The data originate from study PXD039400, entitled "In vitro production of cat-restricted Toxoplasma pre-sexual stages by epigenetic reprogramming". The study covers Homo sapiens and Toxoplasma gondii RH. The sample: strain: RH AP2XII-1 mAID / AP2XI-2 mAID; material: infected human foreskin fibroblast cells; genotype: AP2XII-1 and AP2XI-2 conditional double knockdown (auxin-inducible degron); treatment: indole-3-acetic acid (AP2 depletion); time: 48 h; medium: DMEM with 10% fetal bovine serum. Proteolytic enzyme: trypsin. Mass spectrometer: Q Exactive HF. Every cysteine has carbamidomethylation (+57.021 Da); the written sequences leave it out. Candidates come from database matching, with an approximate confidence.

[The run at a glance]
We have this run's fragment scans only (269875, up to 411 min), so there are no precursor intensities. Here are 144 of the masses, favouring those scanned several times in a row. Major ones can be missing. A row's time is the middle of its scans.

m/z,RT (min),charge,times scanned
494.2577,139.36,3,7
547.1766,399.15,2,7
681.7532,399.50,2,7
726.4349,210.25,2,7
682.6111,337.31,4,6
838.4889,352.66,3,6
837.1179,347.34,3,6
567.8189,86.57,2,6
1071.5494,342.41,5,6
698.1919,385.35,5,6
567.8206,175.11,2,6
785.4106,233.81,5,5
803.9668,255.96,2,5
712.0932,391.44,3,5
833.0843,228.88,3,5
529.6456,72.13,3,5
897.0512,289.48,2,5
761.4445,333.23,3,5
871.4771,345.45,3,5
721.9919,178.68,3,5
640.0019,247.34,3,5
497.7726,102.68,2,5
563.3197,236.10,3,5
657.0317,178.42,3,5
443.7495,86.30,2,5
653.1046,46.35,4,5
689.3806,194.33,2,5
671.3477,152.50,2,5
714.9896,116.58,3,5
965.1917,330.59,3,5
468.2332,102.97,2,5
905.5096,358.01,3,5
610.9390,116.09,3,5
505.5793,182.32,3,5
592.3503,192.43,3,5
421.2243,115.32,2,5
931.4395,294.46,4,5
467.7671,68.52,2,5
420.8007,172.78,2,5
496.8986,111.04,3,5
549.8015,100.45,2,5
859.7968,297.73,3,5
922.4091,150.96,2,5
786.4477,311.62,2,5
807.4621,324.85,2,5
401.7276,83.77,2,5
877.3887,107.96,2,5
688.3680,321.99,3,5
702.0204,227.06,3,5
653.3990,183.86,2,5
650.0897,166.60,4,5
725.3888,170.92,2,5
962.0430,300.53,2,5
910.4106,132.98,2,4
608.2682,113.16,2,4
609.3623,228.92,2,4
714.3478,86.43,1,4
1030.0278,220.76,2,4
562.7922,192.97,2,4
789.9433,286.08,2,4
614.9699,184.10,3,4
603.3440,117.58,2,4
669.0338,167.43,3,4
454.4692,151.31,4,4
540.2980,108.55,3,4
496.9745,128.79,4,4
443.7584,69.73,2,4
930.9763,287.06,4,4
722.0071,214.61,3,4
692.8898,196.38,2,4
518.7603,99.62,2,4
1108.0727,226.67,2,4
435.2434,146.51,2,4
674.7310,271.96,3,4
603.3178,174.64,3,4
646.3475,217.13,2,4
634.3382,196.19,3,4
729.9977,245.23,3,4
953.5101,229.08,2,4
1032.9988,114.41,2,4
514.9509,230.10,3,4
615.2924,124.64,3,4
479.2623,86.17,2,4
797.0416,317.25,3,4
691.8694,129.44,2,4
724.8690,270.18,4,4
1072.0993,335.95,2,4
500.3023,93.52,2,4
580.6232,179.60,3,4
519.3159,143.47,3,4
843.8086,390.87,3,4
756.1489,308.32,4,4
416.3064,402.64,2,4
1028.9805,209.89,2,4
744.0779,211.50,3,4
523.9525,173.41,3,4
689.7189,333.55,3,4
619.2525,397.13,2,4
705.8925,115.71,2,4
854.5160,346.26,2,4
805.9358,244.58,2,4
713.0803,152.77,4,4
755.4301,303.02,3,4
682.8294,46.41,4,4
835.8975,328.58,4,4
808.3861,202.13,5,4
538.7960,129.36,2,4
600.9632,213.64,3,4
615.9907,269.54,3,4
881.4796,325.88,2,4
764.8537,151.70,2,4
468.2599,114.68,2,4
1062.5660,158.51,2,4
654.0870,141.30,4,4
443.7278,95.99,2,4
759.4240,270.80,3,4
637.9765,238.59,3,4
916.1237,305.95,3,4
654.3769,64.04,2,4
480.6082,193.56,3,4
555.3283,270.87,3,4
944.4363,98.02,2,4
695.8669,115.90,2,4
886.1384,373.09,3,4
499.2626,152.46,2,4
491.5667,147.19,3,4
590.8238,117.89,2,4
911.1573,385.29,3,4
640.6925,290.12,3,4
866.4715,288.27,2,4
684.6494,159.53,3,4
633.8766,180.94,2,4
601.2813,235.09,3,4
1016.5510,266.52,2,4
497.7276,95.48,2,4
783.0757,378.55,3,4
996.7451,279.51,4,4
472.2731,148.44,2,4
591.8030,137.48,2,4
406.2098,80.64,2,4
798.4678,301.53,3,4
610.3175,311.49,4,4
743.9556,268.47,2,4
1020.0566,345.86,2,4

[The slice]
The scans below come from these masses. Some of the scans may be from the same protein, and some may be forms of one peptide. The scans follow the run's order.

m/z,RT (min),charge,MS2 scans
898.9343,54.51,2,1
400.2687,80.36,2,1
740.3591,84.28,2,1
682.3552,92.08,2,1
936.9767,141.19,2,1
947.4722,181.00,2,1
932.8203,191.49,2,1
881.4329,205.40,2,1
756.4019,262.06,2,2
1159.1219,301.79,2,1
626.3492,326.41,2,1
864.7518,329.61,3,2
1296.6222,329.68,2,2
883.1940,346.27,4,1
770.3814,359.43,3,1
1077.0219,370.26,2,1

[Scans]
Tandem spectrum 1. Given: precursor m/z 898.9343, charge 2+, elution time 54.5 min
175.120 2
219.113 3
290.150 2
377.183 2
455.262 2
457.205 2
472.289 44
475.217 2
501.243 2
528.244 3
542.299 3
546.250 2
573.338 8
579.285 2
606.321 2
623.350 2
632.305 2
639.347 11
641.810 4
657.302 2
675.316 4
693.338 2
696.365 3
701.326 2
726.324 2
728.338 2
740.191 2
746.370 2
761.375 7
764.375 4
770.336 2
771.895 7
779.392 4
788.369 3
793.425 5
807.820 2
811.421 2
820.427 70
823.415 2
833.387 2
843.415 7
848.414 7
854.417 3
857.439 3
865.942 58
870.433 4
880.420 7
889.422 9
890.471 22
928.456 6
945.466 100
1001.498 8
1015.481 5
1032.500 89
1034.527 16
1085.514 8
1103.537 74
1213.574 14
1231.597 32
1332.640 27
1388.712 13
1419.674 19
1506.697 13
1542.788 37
Ions assigned: nothing assigned
Rank 1: unknown

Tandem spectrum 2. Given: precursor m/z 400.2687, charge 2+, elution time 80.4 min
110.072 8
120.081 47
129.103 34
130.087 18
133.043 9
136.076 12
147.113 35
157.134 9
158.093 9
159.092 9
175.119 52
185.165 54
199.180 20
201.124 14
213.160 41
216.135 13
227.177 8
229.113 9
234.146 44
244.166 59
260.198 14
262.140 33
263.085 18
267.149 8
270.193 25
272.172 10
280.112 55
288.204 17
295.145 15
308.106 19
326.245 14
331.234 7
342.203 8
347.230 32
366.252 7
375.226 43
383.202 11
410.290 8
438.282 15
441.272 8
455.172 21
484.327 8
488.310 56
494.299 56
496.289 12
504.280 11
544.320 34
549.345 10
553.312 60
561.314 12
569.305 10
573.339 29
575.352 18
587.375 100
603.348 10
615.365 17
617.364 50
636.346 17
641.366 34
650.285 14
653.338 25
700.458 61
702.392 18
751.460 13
Ions assigned:
- 129.103: y1-H2O+
- 130.087: y1-NH3+
- 147.113: y1+
- 185.165: a2+
- 213.160: b2+
- 262.140: y2+
- 326.245: LVL internal
- 342.203: LID internal
- 375.226: y3+
- 441.272: VLID internal
- 488.310: y4+
- 587.375: y5+
- 700.458: y6+
Rank 1: VLVLIDK
ID confidence: 99%
From: Uncharacterized protein (BN1205_031990, V4Z952, Toxoplasma gondii)

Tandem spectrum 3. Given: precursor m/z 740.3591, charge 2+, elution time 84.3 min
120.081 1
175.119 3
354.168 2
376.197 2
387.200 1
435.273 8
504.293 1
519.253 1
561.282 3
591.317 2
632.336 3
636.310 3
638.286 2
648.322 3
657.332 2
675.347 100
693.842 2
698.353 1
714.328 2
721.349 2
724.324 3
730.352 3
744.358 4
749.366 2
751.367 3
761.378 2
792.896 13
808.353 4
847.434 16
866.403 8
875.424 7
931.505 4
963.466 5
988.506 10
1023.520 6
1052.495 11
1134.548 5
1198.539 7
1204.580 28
Ions assigned:
- 120.081: imm F
- 175.119: y1+
- 519.253: y4+
- 632.336: y5+
- 744.358: y6-NH3+
- 761.378: y6+
- 875.424: y7+
- 988.506: y8+
- 1204.580: y10+
Rank 1: FQSELNELENTR
ID confidence: 99%
From: Putative transmembrane protein (BN1205_049370, B9Q0T5, Toxoplasma gondii)

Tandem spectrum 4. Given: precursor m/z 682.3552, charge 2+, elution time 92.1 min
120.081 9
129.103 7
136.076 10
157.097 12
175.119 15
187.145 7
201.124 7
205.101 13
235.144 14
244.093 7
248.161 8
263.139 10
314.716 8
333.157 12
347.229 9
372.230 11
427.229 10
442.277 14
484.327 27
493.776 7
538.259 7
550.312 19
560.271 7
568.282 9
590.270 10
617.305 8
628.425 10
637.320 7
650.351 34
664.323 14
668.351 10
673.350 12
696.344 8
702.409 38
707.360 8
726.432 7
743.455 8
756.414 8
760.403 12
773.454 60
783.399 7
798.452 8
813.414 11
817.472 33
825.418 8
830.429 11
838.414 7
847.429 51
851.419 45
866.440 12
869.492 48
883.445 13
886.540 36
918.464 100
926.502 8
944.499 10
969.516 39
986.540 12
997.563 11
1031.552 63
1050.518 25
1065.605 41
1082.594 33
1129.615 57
Ions assigned:
- 120.081: imm F
- 175.119: y1+
- 333.157: b3+
- 760.403: y7+
- 847.429: y8+
- 918.464: y9+
- 1031.552: y10+
Rank 1: NAFLASSLEANAR
ID confidence: 99%
From: Uncharacterized protein (BN1205_046065, A0A125YN42, Toxoplasma gondii)

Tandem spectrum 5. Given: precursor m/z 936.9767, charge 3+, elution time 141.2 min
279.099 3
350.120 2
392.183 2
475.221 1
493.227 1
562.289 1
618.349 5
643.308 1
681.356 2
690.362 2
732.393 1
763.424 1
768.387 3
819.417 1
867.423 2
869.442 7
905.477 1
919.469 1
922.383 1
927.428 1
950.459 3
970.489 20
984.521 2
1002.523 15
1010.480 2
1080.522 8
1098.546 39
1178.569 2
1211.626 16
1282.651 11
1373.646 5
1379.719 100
Ions assigned: nothing assigned
Rank 1: unknown

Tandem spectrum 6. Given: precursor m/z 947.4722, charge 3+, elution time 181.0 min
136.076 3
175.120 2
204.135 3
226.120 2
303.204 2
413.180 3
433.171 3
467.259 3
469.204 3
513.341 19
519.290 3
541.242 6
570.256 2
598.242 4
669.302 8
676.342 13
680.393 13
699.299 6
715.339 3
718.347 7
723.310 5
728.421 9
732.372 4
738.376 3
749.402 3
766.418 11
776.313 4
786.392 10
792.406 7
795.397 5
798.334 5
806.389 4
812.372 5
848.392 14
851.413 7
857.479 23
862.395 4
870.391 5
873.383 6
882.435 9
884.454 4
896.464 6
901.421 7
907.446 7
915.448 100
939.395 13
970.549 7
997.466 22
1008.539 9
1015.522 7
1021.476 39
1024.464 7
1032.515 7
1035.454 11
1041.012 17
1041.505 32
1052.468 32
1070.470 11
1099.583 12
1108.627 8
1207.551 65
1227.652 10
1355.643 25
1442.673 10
Ions assigned:
- 204.135: y2+
- 303.204: y3+
- 413.180: PEW internal
- 469.204: PQEN internal
- 513.341: y5+
- 541.242: PEWQ internal
- 570.256: b5+
- 669.302: PEWQQ internal
- 699.299: b6+
- 728.421: y7+
- 857.479: y8+
- 884.454: y15++
- 939.395: b9-H2O+
- 970.549: y9+
- 1032.515: y18-H2O++
- 1052.468: b10-H2O+
- 1070.470: b10+
- 1099.583: y10+
- 1227.652: y11+
Rank 1: TPQENEGNSLPEWQQEIESQPLVGK at M+3
ID confidence: 90%
From: ubiquitinyl hydrolase 1 (TGVEG_260510, V4ZDX6, Toxoplasma gondii)

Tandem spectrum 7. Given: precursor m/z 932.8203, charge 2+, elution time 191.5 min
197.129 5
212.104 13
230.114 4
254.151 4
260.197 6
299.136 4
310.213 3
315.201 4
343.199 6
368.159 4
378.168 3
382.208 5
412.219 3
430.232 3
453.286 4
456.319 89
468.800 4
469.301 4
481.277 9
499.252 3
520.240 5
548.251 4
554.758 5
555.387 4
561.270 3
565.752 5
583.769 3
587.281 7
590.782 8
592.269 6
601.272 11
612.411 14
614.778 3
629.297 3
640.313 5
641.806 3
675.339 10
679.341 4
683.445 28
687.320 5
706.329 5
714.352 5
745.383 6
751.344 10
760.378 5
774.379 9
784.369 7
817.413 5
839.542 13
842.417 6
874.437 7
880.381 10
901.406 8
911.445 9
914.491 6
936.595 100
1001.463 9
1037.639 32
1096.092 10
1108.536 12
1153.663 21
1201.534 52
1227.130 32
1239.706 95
Ions assigned: nothing assigned
Rank 1: not identified

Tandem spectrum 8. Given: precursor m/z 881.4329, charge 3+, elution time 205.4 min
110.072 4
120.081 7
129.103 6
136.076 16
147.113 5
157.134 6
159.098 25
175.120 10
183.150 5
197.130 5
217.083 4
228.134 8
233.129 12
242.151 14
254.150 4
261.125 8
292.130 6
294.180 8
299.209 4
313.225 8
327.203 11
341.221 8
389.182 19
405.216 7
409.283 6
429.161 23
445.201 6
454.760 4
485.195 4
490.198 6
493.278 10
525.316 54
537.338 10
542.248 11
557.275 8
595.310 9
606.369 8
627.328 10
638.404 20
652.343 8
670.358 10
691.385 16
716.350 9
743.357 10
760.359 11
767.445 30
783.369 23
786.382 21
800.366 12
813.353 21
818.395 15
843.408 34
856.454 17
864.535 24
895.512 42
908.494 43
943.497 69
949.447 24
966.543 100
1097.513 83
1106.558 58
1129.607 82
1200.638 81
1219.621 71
Ions assigned: nothing assigned
Rank 1: no confident match

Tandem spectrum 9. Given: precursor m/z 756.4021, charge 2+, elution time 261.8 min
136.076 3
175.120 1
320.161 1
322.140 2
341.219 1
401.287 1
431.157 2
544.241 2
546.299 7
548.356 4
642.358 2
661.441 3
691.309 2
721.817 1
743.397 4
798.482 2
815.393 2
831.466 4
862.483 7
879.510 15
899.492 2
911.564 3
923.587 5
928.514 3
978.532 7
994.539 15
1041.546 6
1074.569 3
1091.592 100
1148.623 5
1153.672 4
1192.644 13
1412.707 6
Ions assigned:
- 136.076: imm Y
- 175.120: y1+
- 320.161: b3+
- 322.140: GYT internal
- 401.287: y3+
- 431.157: PDW(+31.99) internal
- 544.241: PDW(+31.99)I internal
- 546.299: y8++
- 548.356: y4+
- 661.441: y5+
- 691.309: PDW(+31.99)IF internal
- 862.483: y6-NH3+
- 879.510: y6+
- 994.539: y7+
- 1074.569: y8-NH3+
- 1091.592: y8+
- 1192.644: y9+
Rank 1: VGYTPDW(+31.99)IFLLR
ID confidence: 90%
From: Clathrin heavy chain 1 (CLTC, Q00610, Homo sapiens) (or a close relative)

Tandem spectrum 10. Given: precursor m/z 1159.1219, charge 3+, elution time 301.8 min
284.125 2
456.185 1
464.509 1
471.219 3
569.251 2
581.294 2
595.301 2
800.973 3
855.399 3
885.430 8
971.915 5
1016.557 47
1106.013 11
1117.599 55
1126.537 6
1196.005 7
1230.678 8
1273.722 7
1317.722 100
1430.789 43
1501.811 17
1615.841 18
Ions assigned: nothing assigned
Rank 1: no peptide assigned

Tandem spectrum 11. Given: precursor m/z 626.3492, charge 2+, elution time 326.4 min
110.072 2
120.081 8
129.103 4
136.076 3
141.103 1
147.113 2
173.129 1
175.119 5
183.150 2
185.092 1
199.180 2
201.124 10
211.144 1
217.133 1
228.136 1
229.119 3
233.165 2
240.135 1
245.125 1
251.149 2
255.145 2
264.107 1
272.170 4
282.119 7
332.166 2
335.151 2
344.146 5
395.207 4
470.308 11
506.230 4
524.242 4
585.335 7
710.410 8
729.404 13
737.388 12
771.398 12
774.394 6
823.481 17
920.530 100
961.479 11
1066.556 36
Ions assigned:
- 120.081: imm F
- 175.119: y1+
- 183.150: PL-CO internal
- 185.092: b2+
- 211.144: PL internal
- 332.166: b3+
- 710.410: y5+
- 823.481: y6+
- 920.530: y7+
Rank 1: SPFPLFQLFR
ID confidence: 50%
From: AP2 domain transcription factor AP2VIIa-5 (BN1205_045710, V4ZGZ6, Toxoplasma gondii), if the peptide is right

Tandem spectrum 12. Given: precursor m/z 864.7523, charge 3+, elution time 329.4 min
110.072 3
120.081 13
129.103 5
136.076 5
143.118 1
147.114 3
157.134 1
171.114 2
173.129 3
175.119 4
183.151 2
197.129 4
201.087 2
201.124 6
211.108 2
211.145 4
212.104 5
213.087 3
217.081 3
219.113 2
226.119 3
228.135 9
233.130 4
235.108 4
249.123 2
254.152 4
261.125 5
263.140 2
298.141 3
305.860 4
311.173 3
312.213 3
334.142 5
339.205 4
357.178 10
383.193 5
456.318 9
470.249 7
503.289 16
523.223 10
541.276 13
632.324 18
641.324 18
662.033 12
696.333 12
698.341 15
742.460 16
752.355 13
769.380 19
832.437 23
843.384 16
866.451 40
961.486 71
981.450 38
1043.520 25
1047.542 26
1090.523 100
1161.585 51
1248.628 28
Ions assigned:
- 120.081: imm F
- 129.103: y1-H2O+
- 143.118: VA-CO internal
- 147.114: y1+
- 171.114: VA internal
- 173.129: TV-CO internal
- 201.087: AE internal
- 201.124: TV internal
- 211.108: b2-NH3+
- 219.113: FA internal
- 228.135: b2+
- 334.142: ADF internal
- 357.178: b3+
- 503.289: y4+
- 632.324: y5+
- 641.324: b6+
- 698.341: b7+
- 752.355: b8-NH3+
- 769.380: b8+
- 832.437: y7+
- 961.486: y8+
- 981.450: b10-H2O+
- 1090.523: y9+
- 1161.585: y10+
Rank 1: VQEVNAGAETVADFAEETVENLEK
ID confidence: 99%
From: ubiquitinyl hydrolase 1 (TGVEG_260510, V4ZDX6, Toxoplasma gondii)

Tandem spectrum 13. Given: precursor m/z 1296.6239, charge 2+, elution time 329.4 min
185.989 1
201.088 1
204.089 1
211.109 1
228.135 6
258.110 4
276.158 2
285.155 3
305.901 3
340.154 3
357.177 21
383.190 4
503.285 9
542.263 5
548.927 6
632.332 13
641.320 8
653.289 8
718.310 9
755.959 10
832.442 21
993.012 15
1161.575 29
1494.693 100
Same neutral mass as scan 12, at another charge and at about the same time. The peaks in common include scan 12's b2+, b3+, b6+, y4+, y5+, y7+ and y10+.
Ions assigned:
- 201.088: AE internal
- 211.109: b2-NH3+
- 228.135: b2+
- 258.110: QE internal
- 276.158: y2+
- 285.155: VNA internal
- 340.154: b3-NH3+
- 357.177: b3+
- 503.285: y4+
- 632.332: y5+
- 641.320: b6+
- 832.442: y7+
- 1161.575: y10+
- 1494.693: y13+
Rank 1: VQEVNAGAETVADFAEETVENLEK
ID confidence: 90%
From: ubiquitinyl hydrolase 1 (TGVEG_260510, V4ZDX6, Toxoplasma gondii)

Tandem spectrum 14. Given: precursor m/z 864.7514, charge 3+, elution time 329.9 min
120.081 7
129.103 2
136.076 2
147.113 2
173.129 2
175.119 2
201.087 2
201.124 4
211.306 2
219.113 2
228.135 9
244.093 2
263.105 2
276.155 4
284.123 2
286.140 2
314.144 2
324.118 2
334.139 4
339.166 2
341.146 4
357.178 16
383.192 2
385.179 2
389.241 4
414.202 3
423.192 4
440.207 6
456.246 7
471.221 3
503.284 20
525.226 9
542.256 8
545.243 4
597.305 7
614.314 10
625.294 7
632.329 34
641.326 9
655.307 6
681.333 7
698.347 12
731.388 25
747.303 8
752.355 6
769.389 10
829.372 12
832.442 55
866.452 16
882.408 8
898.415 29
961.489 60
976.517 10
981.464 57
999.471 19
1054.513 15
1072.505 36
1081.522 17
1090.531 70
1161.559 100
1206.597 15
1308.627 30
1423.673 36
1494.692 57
Same neutral mass as scan 13, at another charge and at about the same time. Recurring here: scan 13's b3+, b6+, y2+, y4+, y5+, y7+, y10+ and y13+.
Ions assigned:
- 120.081: imm F
- 129.103: y1-H2O+
- 147.113: y1+
- 173.129: TV-CO internal
- 201.087: AE internal
- 201.124: TV internal
- 219.113: FA internal
- 228.135: b2+
- 244.093: EN internal
- 263.105: DF internal
- 276.155: y2+
- 286.140: VAD internal
- 314.144: NAGA internal
- 334.139: ADF internal
- 339.166: b3-H2O+
- 357.178: b3+
- 389.241: y3+
- 456.246: b4+
- 471.221: QEVN internal
- 503.284: y4+
- 614.314: y5-H2O+
- 632.329: y5+
- 641.326: b6+
- 681.333: b7-NH3+
- 698.347: b7+
- 731.388: y6+
- 752.355: b8-NH3+
- 769.389: b8+
- 832.442: y7+
- 898.415: b9+
- 961.489: y8+
- 981.464: b10-H2O+
- 999.471: b10+
- 1072.505: y9-H2O+
- 1081.522: b11-NH3+
- 1090.531: y9+
- 1161.559: y10+
- 1308.627: y11+
- 1423.673: y12+
- 1494.692: y13+
Rank 1: VQEVNAGAETVADFAEETVENLEK
ID confidence: 99%
From: ubiquitinyl hydrolase 1 (TGVEG_260510, V4ZDX6, Toxoplasma gondii)

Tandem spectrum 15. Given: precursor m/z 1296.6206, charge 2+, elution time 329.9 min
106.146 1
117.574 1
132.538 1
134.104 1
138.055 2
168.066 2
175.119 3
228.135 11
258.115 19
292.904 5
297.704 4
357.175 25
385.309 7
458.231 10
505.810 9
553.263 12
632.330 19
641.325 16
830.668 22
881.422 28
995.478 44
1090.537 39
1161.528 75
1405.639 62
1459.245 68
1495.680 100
Same neutral mass as scan 14, in a different charge state and at about the same time. Recurring here: scan 14's b2+, b3+, b6+, y5+ and y9+.
Ions assigned:
- 228.135: b2+
- 357.175: b3+
- 553.263: b5-NH3+
- 632.330: y5+
- 641.325: b6+
- 1090.537: y9+
- 1405.639: y12-H2O+
Rank 1: VQEVNAGAETVADFAEETVENLEK
ID confidence: 60%
From: ubiquitinyl hydrolase 1 (TGVEG_260510, V4ZDX6, Toxoplasma gondii), if the peptide is right

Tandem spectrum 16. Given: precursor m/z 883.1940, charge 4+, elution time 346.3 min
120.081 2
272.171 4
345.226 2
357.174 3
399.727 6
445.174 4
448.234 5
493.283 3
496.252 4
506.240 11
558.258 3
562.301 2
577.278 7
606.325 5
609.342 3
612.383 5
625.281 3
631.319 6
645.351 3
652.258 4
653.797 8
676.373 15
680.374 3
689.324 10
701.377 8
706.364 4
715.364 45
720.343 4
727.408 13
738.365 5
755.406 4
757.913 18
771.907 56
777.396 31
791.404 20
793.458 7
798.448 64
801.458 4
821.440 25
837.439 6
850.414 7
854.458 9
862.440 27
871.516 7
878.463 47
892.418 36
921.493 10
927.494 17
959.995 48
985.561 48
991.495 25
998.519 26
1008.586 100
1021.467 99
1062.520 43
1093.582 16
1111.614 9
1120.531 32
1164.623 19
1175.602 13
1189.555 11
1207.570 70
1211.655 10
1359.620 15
Ions assigned:
- 120.081: imm F
- 445.174: PEW(+31.99) internal
- 448.234: y3+
- 493.283: b9++
- 558.258: PEW(+31.99)L internal
- 577.278: y4+
- 606.325: b11++
- 645.351: b6+
- 706.364: b12-H2O++
- 715.364: b12++
- 771.907: b13++
- 777.396: y6+
- 821.440: b14++
- 871.516: b8+
- 878.463: b15++
- 892.418: y7+
- 959.995: b16++
- 985.561: b9+
- 1021.467: y8+
- 1120.531: y9+
- 1189.555: y10-H2O+
- 1207.570: y10+
- 1211.655: b11+
Rank 1: AVVHTHLLNPEW(+31.99)LVNYFGSLSVEDSLECLR
ID confidence: 90%
From: Clathrin heavy chain 1 (CLTC, Q00610, Homo sapiens)

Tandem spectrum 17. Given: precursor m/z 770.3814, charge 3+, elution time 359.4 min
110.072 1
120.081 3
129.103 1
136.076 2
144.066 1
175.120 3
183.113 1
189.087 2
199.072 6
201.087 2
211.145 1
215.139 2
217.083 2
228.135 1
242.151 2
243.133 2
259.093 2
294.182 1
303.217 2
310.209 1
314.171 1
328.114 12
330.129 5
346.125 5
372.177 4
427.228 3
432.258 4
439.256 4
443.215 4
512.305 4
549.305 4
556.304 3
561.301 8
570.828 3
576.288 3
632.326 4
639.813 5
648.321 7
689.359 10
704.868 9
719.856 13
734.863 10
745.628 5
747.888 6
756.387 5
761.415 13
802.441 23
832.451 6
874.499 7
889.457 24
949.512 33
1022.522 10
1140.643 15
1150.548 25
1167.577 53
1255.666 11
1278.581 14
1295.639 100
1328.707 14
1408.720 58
Ions assigned:
- 120.081: imm F
- 175.120: y1+
- 189.087: a2+
- 199.072: b2-H2O+
- 201.087: AE internal
- 215.139: EL-CO internal
- 217.083: b2+
- 242.151: LQ internal
- 243.133: EL internal
- 259.093: EE internal
- 303.217: y2+
- 314.171: ELA internal
- 328.114: b3-H2O+
- 330.129: AEE internal
- 346.125: b3+
- 372.177: EEL internal
- 432.258: y3+
- 443.215: ELAE internal
- 561.301: y4+
- 639.813: y9-NH3++
- 648.321: y9++
- 689.359: y5+
- 704.868: y10++
- 761.415: y11++
- 802.441: y6+
- 949.512: y7+
- 1150.548: y8-NH3+
- 1167.577: y8+
- 1295.639: y9+
- 1408.720: y10+
Rank 1: DTELAEELLQW(+31.99)FLQEEKR
ID confidence: 90%
From: Clathrin heavy chain 1 (CLTC, Q00610, Homo sapiens)

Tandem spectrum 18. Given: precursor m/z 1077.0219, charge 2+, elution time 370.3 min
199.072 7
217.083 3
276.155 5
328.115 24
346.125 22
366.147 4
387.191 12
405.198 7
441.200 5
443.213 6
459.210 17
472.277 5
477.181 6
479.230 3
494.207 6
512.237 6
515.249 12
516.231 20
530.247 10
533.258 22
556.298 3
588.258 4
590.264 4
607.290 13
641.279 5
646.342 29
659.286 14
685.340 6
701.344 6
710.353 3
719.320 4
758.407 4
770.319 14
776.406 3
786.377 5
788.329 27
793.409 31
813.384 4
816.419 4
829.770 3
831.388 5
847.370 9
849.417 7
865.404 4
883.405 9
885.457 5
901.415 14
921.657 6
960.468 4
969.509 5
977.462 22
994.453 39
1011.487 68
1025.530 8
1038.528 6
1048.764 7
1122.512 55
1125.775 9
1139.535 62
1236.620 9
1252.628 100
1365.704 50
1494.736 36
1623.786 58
Against scan 17, this peptide measures about 156.09 Da lighter. Recurring here: scan 17's b2+ and b3+. Shifted by that mass: that scan's y4+ to 405.198 (y3+ here), y5+ to 533.258 (y4+ here), y6+ to 646.342 (y5+ here), y7+ to 793.409 (y6+ here), y8+ to 1011.487 (y7+ here).
Ions assigned:
- 199.072: b2-H2O+
- 217.083: b2+
- 276.155: y2+
- 328.115: b3-H2O+
- 346.125: b3+
- 366.147: W(+31.99)F internal
- 387.191: y3-H2O+
- 405.198: y3+
- 441.200: b4-H2O+
- 443.213: ELAE internal
- 459.210: b4+
- 479.230: W(+31.99)FL internal
- 494.207: QW(+31.99)F internal
- 512.237: b5-H2O+
- 515.249: y4-H2O+
- 516.231: y4-NH3+
- 530.247: b5+
- 533.258: y4+
- 607.290: LQW(+31.99)F internal
- 641.279: b6-H2O+
- 646.342: y5+
- 659.286: b6+
- 770.319: b7-H2O+
- 788.329: b7+
- 793.409: y6+
- 883.405: b8-H2O+
- 901.415: b8+
- 960.468: y15-NH3++
- 994.453: y7-NH3+
- 1011.487: y7+
- 1122.512: y8-NH3+
- 1139.535: y8+
- 1252.628: y9+
- 1365.704: y10+
- 1494.736: y11+
- 1623.786: y12+
Rank 1: DTELAEELLQW(+31.99)FLQEEK
ID confidence: 90%
From: Clathrin heavy chain 1 (CLTC, Q00610, Homo sapiens)

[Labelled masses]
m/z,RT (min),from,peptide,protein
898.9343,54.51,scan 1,no label,-
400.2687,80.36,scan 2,VLVLIDK,Uncharacterized protein (V4Z952)
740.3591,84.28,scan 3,FQSELNELENTR,Putative transmembrane protein (B9Q0T5)
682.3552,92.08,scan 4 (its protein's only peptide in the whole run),NAFLASSLEANAR,Uncharacterized protein (A0A125YN42) (rests on one peptide)
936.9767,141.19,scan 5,no label,-
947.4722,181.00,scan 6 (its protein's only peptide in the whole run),TPQENEGNSLPEWQQEIESQPLVGK at M+3,ubiquitinyl hydrolase 1 (V4ZDX6) (rests on one peptide)
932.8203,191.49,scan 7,no label,-
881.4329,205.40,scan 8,no label,-
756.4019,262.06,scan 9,VGYTPDW(+31.99)IFLLR,CLTC (or a close relative)
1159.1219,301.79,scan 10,no label,-
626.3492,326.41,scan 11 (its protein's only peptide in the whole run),SPFPLFQLFR (uncertain),"AP2 domain transcription factor AP2VIIa-5 (V4ZGZ6), if the peptide is right (rests on one peptide)"
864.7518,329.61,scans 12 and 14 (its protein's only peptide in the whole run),VQEVNAGAETVADFAEETVENLEK,ubiquitinyl hydrolase 1 (V4ZDX6) (rests on one peptide)
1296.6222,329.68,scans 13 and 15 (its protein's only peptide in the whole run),VQEVNAGAETVADFAEETVENLEK,ubiquitinyl hydrolase 1 (V4ZDX6) (rests on one peptide)
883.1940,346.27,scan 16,AVVHTHLLNPEW(+31.99)LVNYFGSLSVEDSLECLR,CLTC
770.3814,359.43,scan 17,DTELAEELLQW(+31.99)FLQEEKR,CLTC
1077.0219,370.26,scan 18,DTELAEELLQW(+31.99)FLQEEK,CLTC

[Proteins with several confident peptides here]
- Scans 6, 12, 13 and 14: 2 peptides of ubiquitinyl hydrolase 1 (TGVEG_260510, V4ZDX6, Toxoplasma gondii). These scans cover residues 96-120 and 236-259 of its 394 residues. Scan 15 may belong here too.
- Scans 9, 16, 17 and 18: 4 peptides of Clathrin heavy chain 1 (CLTC, Q00610, Homo sapiens). These scans cover residues 508-519, 639-668 and 1546-1563 of its 1675 residues. 1 of the peptides could also come from a close relative.